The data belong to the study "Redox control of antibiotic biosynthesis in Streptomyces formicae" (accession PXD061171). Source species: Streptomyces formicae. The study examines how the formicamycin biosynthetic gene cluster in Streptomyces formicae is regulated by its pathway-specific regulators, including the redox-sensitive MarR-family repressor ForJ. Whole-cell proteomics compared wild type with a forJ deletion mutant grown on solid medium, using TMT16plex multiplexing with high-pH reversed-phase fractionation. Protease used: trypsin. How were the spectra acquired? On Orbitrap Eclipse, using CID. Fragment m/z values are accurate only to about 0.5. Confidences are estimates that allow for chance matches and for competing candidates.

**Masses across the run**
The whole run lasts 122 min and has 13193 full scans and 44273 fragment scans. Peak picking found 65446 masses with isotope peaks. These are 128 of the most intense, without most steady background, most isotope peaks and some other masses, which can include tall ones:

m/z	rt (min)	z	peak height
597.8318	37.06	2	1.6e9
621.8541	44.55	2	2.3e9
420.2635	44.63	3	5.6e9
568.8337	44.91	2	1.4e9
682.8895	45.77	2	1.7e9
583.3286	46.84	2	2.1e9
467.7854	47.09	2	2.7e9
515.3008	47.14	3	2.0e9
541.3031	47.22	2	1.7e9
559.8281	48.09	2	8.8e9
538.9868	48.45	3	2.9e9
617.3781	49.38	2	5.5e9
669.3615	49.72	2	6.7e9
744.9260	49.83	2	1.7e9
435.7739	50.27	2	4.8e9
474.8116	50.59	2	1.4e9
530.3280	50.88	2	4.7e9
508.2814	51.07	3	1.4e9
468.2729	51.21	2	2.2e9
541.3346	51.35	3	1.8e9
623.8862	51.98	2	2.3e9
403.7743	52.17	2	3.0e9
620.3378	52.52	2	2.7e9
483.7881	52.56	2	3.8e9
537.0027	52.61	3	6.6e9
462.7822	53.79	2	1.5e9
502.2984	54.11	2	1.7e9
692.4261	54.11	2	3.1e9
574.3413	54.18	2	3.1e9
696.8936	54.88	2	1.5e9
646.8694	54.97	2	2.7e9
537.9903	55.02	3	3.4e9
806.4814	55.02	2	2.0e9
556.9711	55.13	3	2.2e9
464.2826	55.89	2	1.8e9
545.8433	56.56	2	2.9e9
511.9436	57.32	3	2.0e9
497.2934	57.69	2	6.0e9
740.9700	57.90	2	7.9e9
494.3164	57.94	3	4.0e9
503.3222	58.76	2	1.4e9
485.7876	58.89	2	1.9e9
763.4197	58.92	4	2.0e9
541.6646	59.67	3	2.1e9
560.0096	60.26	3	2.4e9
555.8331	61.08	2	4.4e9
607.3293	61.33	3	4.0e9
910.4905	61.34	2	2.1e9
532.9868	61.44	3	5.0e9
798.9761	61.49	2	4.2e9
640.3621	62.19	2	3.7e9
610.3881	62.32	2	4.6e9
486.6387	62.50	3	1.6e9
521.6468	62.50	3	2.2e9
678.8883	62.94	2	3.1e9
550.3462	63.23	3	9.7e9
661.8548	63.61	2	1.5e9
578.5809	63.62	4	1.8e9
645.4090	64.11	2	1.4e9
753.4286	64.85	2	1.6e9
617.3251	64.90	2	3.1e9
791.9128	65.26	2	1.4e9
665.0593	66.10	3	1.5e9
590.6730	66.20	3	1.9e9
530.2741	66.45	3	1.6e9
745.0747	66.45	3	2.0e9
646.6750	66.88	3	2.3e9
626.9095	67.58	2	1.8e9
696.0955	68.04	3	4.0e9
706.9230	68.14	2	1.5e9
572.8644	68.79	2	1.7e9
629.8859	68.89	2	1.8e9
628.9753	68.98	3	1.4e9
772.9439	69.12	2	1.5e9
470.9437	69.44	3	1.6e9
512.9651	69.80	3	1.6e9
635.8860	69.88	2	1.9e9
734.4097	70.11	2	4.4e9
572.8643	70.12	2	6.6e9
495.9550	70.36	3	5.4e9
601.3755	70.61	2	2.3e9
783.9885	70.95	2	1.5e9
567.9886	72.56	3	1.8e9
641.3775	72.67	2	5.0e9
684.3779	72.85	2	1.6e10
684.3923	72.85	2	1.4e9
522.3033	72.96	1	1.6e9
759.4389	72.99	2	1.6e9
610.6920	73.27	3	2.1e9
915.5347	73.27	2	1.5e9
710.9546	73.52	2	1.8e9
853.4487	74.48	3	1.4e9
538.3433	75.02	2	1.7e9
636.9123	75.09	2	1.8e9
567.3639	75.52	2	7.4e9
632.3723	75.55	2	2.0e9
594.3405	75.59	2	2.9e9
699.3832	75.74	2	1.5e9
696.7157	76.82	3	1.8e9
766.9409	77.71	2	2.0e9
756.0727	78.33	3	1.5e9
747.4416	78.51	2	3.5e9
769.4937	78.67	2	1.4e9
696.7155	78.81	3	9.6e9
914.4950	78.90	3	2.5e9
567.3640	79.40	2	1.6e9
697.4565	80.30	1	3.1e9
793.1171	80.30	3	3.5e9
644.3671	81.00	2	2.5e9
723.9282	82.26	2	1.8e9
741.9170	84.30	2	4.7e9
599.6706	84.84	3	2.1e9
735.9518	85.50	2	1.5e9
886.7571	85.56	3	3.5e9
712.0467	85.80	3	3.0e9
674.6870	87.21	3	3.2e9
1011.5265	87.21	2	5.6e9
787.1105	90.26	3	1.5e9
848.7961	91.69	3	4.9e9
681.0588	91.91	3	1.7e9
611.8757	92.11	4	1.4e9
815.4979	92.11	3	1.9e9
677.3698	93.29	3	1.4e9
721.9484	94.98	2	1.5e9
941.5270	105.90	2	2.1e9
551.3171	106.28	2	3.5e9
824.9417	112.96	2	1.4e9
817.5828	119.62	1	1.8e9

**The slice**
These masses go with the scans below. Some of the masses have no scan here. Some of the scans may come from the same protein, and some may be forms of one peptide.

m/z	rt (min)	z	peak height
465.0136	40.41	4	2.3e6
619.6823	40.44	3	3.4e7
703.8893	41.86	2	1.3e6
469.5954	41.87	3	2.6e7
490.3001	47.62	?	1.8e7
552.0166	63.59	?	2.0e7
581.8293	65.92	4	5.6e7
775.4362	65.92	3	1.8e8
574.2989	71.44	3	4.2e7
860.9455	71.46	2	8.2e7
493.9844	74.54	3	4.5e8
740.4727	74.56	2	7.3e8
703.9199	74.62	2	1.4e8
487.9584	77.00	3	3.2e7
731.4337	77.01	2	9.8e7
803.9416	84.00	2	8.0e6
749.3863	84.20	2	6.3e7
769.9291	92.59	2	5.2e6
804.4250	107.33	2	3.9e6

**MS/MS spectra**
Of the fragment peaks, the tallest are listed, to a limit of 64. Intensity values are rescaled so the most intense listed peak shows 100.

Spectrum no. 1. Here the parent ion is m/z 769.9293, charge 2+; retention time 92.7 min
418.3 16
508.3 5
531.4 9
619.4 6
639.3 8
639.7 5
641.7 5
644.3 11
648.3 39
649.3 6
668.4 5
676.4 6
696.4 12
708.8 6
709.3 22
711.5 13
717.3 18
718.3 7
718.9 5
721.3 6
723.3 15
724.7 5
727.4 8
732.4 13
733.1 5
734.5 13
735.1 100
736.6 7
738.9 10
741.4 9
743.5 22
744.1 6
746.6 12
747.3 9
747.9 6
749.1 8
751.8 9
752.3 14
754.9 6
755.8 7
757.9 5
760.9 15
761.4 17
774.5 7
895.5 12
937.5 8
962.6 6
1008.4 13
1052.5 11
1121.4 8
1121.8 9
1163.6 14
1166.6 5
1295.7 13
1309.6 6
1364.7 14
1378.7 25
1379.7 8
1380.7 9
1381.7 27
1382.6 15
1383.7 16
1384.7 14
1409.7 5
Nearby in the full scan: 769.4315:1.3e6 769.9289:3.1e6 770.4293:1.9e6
Best hit: (tmtpro)-AGSVFELLGADR
Certainty: 0.90
Other candidates: none close
Peak assignments: y4 = 418.3 | y5 = 531.4 | b4 = 619.4 | y6 = 644.3 | prec-H2O 2+ = 760.9 | b6 = 895.5 | b8 = 1121.8 | y11 = 1163.6 | b11 = 1364.7

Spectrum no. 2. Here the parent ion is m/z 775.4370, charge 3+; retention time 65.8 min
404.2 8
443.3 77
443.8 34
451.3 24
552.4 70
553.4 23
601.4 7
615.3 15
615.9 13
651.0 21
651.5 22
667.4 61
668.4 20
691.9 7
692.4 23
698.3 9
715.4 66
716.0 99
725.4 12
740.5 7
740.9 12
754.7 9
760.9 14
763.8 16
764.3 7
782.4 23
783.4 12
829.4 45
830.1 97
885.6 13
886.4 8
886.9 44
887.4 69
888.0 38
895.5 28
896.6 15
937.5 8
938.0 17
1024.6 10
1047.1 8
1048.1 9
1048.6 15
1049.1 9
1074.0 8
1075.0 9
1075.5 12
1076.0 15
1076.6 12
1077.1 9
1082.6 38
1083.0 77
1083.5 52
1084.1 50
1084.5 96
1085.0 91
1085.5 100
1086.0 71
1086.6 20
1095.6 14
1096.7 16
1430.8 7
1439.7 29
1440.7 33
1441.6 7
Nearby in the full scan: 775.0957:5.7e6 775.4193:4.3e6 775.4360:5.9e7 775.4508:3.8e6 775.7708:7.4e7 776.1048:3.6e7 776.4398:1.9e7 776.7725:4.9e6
Best hit: (tmtpro)-VIRPDGSTVAELDDTK(tmtpro)
Certainty: 0.99
Other candidates: none close
Peak assignments: b1 = 404.2 | b5 2+ = 443.3 | y1 = 451.3 | y2 = 552.4 | y2 isotope = 553.4 | b9 2+ = 615.3 | b10 2+ = 651.0 | y3 = 667.4 | y3 isotope = 668.4 | y10 2+ = 691.9 | b11 2+ = 715.4 | y4-H2O = 764.3 | y4 = 782.4 | y4 isotope = 783.4 | b13 2+ = 829.4 | b5 = 885.6 | b5 isotope = 886.4 | b14 2+ = 887.4 | y5 = 895.5 | y5 isotope = 896.6 | b15 2+ = 937.5 | y6 = 1024.6 | y7 = 1095.6 | y11 = 1439.7 | y11 isotope = 1440.7

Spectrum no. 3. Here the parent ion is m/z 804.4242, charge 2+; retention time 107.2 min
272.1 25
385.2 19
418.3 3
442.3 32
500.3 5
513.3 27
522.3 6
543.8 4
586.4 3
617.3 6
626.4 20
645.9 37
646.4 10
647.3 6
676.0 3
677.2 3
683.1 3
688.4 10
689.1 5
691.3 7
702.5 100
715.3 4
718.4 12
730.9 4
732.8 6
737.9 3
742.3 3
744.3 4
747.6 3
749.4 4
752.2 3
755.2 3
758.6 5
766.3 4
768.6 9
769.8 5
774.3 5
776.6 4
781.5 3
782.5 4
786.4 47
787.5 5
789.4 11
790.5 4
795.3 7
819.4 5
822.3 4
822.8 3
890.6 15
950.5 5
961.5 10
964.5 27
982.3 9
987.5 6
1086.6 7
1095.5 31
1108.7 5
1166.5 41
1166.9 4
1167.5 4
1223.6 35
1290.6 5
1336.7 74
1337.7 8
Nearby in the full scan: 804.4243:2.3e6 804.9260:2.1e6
Best hit: (ac)-TIQDFATYIAGLPR
Certainty: 0.99
Other candidates: none close
Peak assignments: y2 = 272.1 | b3 or y3 = 385.2 | y4 = 442.3 | b4 = 500.3 | y5 = 513.3 | y6 = 626.4 | b6 = 718.4 | y7 = 789.4 | y7 isotope = 790.5 | b7 = 819.4 | y8 = 890.6 | y9 = 961.5 | b8-H2O = 964.5 | b8 = 982.3 | b9 = 1095.5 | y10 = 1108.7 | b10 = 1166.5 | y11 = 1223.6 | b12 = 1336.7 | b12 isotope = 1337.7

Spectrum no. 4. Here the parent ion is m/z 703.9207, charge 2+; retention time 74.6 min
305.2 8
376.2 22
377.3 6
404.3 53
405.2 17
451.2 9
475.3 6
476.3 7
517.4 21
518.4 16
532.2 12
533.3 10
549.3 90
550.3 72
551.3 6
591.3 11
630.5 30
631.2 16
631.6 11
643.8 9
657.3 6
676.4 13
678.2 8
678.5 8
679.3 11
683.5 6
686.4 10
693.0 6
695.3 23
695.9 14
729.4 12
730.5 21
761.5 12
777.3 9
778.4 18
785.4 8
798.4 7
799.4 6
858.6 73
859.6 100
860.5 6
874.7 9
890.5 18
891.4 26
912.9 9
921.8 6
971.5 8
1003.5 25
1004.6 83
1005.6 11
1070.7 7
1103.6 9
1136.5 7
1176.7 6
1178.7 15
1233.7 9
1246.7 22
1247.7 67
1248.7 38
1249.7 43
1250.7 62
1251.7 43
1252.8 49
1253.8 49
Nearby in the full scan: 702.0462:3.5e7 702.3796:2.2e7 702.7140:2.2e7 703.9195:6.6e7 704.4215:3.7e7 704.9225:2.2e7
Best hit: (tmtpro)-VLLVEPNYR
Certainty: 0.98
Other candidates: none close
Peak assignments: a1 = 376.2 | b1 = 404.3 | b1 isotope = 405.2 | b2 = 517.4 | y4 = 549.3 | b3 = 630.5 | y5 = 678.2 | b4 = 729.4 | y6 = 777.3 | b5 = 858.6 | y7 = 890.5 | y8 = 1003.5

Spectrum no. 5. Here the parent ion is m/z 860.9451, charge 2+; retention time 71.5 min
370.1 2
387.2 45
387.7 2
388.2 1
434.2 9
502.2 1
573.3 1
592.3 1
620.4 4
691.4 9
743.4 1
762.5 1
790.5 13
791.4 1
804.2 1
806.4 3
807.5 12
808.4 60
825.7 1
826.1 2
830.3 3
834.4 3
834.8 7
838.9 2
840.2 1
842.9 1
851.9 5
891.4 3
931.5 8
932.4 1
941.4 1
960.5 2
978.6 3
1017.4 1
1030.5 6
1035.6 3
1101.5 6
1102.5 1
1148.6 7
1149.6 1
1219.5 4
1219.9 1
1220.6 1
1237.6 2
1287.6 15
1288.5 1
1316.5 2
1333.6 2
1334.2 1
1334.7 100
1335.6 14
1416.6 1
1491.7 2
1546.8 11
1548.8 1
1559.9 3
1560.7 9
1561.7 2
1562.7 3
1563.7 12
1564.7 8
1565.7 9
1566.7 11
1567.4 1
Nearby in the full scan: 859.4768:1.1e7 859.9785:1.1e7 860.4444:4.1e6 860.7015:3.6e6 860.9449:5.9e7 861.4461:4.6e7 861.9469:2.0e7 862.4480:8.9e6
Best hit: (tmtpro)-EWAVTSGLADPDR
Certainty: 0.99
Other candidates: none close
Peak assignments: y3-NH3 = 370.1 | y3 = 387.2 | b1 = 434.2 | y4 = 502.2 | y5 = 573.3 | b2 = 620.4 | b3 = 691.4 | b4 = 790.5 | b4 isotope = 791.4 | y8 = 830.3 | prec-H2O 2+ = 851.9 | b5 = 891.4 | y9 = 931.5 | y9 isotope = 932.4 | b6 = 978.6 | y10 = 1030.5 | b7 = 1035.6 | y11 = 1101.5 | y11 isotope = 1102.5 | b8 = 1148.6 | b8 isotope = 1149.6 | b9 = 1219.5 | y12 = 1287.6 | y12 isotope = 1288.5 | b10 = 1334.7 | b10 isotope = 1335.6 | b12 = 1546.8

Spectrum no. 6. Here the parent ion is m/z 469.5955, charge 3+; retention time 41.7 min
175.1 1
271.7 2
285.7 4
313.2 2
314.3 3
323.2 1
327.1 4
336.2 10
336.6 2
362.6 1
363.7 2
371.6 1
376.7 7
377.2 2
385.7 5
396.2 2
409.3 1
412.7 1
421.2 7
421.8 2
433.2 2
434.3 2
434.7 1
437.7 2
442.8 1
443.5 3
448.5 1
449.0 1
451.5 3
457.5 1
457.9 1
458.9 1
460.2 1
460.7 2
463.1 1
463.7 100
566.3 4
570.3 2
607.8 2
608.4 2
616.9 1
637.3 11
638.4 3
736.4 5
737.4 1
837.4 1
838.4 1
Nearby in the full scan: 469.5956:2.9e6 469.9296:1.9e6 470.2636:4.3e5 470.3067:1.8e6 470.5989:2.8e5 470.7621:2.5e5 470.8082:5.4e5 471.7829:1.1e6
Best hit: (tmtpro)-AGHTVAVYER
Certainty: 0.99
Other candidates: none close
Peak assignments: b3 2+ = 285.7 | b4 2+ = 336.2 | b5-H2O 2+ = 376.7 | b5 2+ = 385.7 | b6 2+ = 421.2 | b2 = 433.2 | prec-H2O 3+ = 463.7 | y4 = 566.3 | b9-H2O 2+ = 607.8 | y5 = 637.3 | y5 isotope = 638.4 | y6 = 736.4 | y6 isotope = 737.4

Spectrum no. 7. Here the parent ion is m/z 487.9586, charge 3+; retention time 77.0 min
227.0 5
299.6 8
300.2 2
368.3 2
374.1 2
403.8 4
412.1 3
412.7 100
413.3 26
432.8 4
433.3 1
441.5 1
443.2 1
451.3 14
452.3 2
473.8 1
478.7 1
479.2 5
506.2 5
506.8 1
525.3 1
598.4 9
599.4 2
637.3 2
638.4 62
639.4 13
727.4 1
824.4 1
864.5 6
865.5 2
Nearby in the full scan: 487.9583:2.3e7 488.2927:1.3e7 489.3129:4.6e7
Best hit: (tmtpro)-YGIPEFK(tmtpro)
Certainty: 0.99
Other candidates: none close
Peak assignments: y2 2+ = 299.6 | b4 2+ = 368.3 | y4-H2O 2+ = 403.8 | y4 2+ = 412.7 | b5 2+ = 432.8 | y1 = 451.3 | y1 isotope = 452.3 | b6 2+ = 506.2 | b2 = 525.3 | y2 = 598.4 | y2 isotope = 599.4 | b3 = 638.4 | b3 isotope = 639.4 | b5 = 864.5 | b5 isotope = 865.5

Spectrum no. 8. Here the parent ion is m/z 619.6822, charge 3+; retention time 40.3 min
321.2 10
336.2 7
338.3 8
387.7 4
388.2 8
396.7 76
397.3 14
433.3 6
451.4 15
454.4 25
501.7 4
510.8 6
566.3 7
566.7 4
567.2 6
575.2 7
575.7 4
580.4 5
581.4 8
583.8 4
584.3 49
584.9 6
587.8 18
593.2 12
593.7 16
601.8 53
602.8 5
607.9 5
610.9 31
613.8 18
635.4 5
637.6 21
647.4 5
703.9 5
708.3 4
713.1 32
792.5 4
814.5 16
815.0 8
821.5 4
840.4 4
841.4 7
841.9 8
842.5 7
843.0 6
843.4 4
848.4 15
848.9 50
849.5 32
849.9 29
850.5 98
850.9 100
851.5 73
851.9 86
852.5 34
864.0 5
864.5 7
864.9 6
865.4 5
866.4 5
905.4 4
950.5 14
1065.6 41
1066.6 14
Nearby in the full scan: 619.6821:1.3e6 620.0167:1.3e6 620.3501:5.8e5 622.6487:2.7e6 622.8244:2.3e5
Best hit: (tmtpro)-QSSTLEDQGRK(tmtpro)
Certainty: 0.99
Other candidates: none close
Peak assignments: y4 2+ = 396.7 | b1 = 433.3 | y1 = 451.4 | y5 2+ = 454.4 | prec-H2O 3+ = 613.8 | y3-NH3 = 647.4 | b4 = 708.3 | y10 2+ = 713.1 | y4 = 792.5 | b5 = 821.5 | b6 = 950.5 | b7 = 1065.6 | b7 isotope = 1066.6

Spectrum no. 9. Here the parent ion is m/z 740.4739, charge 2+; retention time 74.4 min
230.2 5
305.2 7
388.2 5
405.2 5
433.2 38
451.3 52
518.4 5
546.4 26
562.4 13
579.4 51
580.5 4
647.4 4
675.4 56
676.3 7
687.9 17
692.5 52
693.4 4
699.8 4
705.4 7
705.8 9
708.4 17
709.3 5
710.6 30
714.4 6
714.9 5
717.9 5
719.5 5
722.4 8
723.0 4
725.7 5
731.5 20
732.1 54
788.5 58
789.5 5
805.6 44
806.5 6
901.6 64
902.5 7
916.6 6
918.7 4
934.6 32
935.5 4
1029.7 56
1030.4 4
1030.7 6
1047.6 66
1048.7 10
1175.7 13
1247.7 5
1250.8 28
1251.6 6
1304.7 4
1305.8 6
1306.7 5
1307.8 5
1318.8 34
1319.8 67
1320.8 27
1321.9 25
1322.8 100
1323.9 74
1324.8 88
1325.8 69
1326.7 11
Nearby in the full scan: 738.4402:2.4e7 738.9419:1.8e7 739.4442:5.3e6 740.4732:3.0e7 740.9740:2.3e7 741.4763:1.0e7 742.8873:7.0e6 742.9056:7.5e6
Best hit: (tmtpro)-QLELLQK(tmtpro)
Certainty: 0.99
Other candidates: none close
Peak assignments: a1 = 405.2 | b1 = 433.2 | y1 = 451.3 | a2 = 518.4 | b2 = 546.4 | y2-NH3 = 562.4 | y2 = 579.4 | y2 isotope = 580.5 | a3 = 647.4 | b3 = 675.4 | b3 isotope = 676.3 | y3 = 692.5 | y3 isotope = 693.4 | prec-H2O 2+ = 731.5 | b4 = 788.5 | b4 isotope = 789.5 | y4 = 805.6 | y4 isotope = 806.5 | b5 = 901.6 | b5 isotope = 902.5 | y5-H2O = 916.6 | y5 = 934.6 | y5 isotope = 935.5 | b6 = 1029.7 | y6 = 1047.6 | y6 isotope = 1048.7

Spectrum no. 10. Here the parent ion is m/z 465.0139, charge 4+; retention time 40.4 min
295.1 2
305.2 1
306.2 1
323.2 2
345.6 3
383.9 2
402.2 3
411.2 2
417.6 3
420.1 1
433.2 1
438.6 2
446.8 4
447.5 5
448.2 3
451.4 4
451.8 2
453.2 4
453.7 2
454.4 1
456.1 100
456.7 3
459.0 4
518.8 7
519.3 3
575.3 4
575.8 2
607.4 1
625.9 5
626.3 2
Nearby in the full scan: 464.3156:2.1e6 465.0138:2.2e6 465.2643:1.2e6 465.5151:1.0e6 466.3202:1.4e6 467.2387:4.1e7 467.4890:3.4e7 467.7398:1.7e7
Best hit: (tmtpro)-QSSTLEDQGRK(tmtpro)
Certainty: 0.90
Other candidates: none close
Peak assignments: y1 = 451.4

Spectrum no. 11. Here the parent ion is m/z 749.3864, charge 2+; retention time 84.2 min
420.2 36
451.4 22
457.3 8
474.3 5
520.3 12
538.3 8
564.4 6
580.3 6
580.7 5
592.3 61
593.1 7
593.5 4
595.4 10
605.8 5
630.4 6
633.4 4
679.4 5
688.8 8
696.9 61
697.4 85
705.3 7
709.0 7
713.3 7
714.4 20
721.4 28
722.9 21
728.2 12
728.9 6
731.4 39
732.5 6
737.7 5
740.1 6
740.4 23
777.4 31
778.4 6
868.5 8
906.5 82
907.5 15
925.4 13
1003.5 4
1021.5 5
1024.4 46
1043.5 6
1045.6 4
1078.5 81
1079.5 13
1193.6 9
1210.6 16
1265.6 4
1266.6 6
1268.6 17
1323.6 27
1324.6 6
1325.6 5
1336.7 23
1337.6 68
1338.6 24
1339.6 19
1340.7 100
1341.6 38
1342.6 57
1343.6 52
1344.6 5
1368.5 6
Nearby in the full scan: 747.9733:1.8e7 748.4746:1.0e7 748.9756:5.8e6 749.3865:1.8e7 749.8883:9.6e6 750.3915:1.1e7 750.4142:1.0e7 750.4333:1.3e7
Best hit: (tmtpro)-DGDEFGVWLR
Certainty: 0.99
Other candidates: none close
Peak assignments: b1 = 420.2 | y3-NH3 = 457.3 | y3 = 474.3 | a3 = 564.4 | b3 = 592.3 | y5 = 630.4 | b4 = 721.4 | prec-H2O 2+ = 740.4 | y6 = 777.4 | y6 isotope = 778.4 | b5 = 868.5 | y7 = 906.5 | y7 isotope = 907.5 | b6 = 925.4 | y8-H2O = 1003.5 | y8 = 1021.5 | b7 = 1024.4 | y9 = 1078.5 | y9 isotope = 1079.5 | b8 = 1210.6 | b9 = 1323.6 | b9 isotope = 1324.6

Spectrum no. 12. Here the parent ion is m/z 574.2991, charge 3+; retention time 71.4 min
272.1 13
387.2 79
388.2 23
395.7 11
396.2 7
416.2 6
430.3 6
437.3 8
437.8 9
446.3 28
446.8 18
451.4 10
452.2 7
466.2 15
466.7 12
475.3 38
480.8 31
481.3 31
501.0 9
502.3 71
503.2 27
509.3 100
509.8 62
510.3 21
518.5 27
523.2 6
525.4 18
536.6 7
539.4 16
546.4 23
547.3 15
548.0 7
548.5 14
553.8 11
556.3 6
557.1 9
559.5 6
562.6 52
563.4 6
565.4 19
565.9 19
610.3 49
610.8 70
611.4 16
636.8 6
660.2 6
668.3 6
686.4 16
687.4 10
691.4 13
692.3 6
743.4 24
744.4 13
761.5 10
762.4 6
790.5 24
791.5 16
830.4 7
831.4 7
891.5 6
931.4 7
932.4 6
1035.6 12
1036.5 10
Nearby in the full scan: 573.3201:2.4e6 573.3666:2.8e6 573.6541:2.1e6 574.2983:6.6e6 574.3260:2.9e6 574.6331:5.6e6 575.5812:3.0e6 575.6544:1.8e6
Same neutral mass as scan 5, in a different charge state and at about the same time. Recurring here: scan 5's b3, b4, b5, b7, y3, y4, y8 and y9.
Best hit: (tmtpro)-EWAVTSGLADPDR
Certainty: 0.99
Other candidates: none close
Peak assignments: y2-H2O = 272.1 | y3 = 387.2 | y3 isotope = 388.2 | y9 2+ = 466.2 | b6-H2O 2+ = 480.8 | y4 = 502.3 | y4 isotope = 503.2 | b7-H2O 2+ = 509.3 | b7 2+ = 518.5 | y5-NH3 = 556.3 | b8-H2O 2+ = 565.9 | b9 2+ = 610.3 | y6 = 686.4 | b3 = 691.4 | b3 isotope = 692.3 | y7 = 743.4 | y7 isotope = 744.4 | b4 = 790.5 | b4 isotope = 791.5 | y8 = 830.4 | b5 = 891.5 | y9 = 931.4 | b7 = 1035.6 | b7 isotope = 1036.5

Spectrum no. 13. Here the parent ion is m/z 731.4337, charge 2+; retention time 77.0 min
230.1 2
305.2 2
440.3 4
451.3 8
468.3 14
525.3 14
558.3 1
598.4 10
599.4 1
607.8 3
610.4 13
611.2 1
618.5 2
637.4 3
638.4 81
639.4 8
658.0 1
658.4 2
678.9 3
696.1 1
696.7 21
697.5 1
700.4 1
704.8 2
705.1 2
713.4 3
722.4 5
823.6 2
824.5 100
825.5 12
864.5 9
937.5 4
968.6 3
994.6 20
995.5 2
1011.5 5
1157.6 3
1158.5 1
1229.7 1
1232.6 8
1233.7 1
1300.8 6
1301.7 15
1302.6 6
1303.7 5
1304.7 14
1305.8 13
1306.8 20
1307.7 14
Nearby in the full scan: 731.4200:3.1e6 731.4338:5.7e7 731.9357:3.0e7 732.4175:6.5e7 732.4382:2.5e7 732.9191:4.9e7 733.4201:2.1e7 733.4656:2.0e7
Same neutral mass as scan 7, in a different charge state and at about the same time. The peaks in common include scan 7's b2, b3, b5, y1 and y2.
Best hit: (tmtpro)-YGIPEFK(tmtpro)
Certainty: 0.99
Other candidates: none close
Peak assignments: a1 = 440.3 | y1 = 451.3 | b1 = 468.3 | b2 = 525.3 | y2 = 598.4 | y2 isotope = 599.4 | a3 = 610.4 | b3 = 638.4 | b3 isotope = 639.4 | prec-H2O 2+ = 722.4 | y4 = 824.5 | y4 isotope = 825.5 | b5 = 864.5 | y5 = 937.5 | y6 = 994.6 | y6 isotope = 995.5 | b6 = 1011.5

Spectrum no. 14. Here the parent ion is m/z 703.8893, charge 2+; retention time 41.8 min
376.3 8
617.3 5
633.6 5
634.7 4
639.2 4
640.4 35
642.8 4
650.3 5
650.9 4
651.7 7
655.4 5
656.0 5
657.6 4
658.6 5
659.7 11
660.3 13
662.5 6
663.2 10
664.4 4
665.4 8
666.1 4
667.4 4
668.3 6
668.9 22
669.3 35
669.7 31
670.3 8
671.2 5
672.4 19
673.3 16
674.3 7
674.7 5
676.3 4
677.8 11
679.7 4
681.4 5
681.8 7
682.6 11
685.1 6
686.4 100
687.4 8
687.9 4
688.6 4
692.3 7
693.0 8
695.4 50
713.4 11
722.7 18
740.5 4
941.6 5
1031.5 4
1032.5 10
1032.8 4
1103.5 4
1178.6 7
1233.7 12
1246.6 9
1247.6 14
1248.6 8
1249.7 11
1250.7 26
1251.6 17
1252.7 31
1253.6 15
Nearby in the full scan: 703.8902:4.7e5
Best hit: (tmtpro)-AGHTVAVYER
Certainty: 0.55
Other candidates: none close
Peak assignments: b1 = 376.3 | y9 = 1031.5 | b8 = 1103.5

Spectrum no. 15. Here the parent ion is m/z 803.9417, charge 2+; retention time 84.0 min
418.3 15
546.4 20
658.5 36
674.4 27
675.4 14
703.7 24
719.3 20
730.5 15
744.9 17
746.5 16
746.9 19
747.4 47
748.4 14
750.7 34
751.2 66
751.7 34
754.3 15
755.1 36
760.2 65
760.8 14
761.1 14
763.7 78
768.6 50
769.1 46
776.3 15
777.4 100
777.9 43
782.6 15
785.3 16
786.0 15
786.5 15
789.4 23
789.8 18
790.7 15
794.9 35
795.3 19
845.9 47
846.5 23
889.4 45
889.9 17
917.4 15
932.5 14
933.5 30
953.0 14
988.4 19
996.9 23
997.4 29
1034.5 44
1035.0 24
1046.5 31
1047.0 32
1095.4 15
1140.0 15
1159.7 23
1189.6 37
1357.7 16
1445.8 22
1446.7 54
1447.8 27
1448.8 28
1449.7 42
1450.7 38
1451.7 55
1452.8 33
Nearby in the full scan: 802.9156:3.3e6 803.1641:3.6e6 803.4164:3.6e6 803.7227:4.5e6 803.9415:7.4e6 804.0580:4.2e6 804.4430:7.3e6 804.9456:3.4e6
Best hit: (tmtpro)-LQEEELLSWR
Certainty: 0.90
Other candidates: none close
Peak assignments: b1 = 418.3 | b2 = 546.4 | y5 = 674.4 | a4 = 776.3 | prec-H2O 2+ = 794.9 | y7 = 932.5 | b5 = 933.5 | b6 = 1046.5 | b7 = 1159.7 | y9 = 1189.6

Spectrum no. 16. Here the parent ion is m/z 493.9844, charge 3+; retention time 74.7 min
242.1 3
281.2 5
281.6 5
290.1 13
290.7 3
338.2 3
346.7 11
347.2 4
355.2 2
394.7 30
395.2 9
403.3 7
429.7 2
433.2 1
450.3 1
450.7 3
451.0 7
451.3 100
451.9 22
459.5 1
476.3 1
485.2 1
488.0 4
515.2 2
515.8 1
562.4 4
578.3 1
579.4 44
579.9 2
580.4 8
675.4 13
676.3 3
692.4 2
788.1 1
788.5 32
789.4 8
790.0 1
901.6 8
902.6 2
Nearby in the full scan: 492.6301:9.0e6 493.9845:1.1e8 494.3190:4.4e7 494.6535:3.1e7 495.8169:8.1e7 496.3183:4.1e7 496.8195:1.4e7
Same neutral mass as scan 9, at another charge and at about the same time. The peaks in common include scan 9's b3, b4, b5, y1, y2 and y3.
Best hit: (tmtpro)-QLELLQK(tmtpro)
Certainty: 0.98
Other candidates: none close
Peak assignments: y2 2+ = 290.1 | y3 2+ = 346.7 | b4 2+ = 394.7 | y4 2+ = 403.3 | y1 = 451.3 | y2-NH3 = 562.4 | y2 = 579.4 | b3 = 675.4 | b3 isotope = 676.3 | y3 = 692.4 | b4 = 788.5 | b4 isotope = 789.4 | b5 = 901.6 | b5 isotope = 902.6

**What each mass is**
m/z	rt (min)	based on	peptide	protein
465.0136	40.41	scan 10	(tmtpro)-QSSTLEDQGRK(tmtpro)	PspA/IM30 family protein (A0A291Q5U6)
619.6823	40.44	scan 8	(tmtpro)-QSSTLEDQGRK(tmtpro)	PspA/IM30 family protein (A0A291Q5U6)
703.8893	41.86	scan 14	(tmtpro)-AGHTVAVYER (uncertain)	Glutamate synthase subunit beta (A0ABY3WS64), if the peptide is right
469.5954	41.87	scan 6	(tmtpro)-AGHTVAVYER	Glutamate synthase subunit beta (A0ABY3WS64)
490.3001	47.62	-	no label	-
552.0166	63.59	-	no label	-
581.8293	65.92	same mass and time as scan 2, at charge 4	(tmtpro)-VIRPDGSTVAELDDTK(tmtpro)	Putative peptidase (A0A291QBY5)
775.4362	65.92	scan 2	(tmtpro)-VIRPDGSTVAELDDTK(tmtpro)	Putative peptidase (A0A291QBY5)
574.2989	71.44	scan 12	(tmtpro)-EWAVTSGLADPDR	Putative peptidase (A0A291QBY5)
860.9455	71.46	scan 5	(tmtpro)-EWAVTSGLADPDR	Putative peptidase (A0A291QBY5)
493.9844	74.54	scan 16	(tmtpro)-QLELLQK(tmtpro)	PspA/IM30 family protein (A0A291Q5U6)
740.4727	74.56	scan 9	(tmtpro)-QLELLQK(tmtpro)	PspA/IM30 family protein (A0A291Q5U6)
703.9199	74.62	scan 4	(tmtpro)-VLLVEPNYR	NTP pyrophosphohydrolase including oxidative damage repair enzyme (A0A291QJV1)
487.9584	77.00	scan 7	(tmtpro)-YGIPEFK(tmtpro)	Glutamate synthase subunit beta (A0ABY3WS64)
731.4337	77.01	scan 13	(tmtpro)-YGIPEFK(tmtpro)	Glutamate synthase subunit beta (A0ABY3WS64)
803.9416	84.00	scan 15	(tmtpro)-LQEEELLSWR	NTP pyrophosphohydrolase including oxidative damage repair enzyme (A0A291QJV1)
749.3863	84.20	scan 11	(tmtpro)-DGDEFGVWLR	Putative peptidase (A0A291QBY5)
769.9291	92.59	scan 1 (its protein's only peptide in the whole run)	(tmtpro)-AGSVFELLGADR	Arsenical pump-driving ATPase (A0A291Q5X0) (rests on one peptide)
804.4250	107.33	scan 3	(ac)-TIQDFATYIAGLPR	NTP pyrophosphohydrolase including oxidative damage repair enzyme (A0A291QJV1)

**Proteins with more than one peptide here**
- Scans 2, 5, 11 and 12: 3 peptides of Putative peptidase (KY5_4292c, A0A291QBY5). These scans cover residues 91-100, 200-215 and 456-468 of its 616 residues.
- Scans 3, 4 and 15: 3 peptides of NTP pyrophosphohydrolase including oxidative damage repair enzyme (KY5_6768c, A0A291QJV1). These scans cover residues 2-15, 31-39 and 115-124 of its 166 residues.
- Scans 6, 7 and 13: 2 peptides of Glutamate synthase subunit beta (J4032_26290, A0ABY3WS64). These scans cover residues 166-175 and 185-191 of its 486 residues. Scan 14 may belong here too.
- Scans 8, 9, 10 and 16: 2 peptides of PspA/IM30 family protein (KY5_2152c, A0A291Q5U6). These scans cover residues 33-39 and 64-74 of its 260 residues.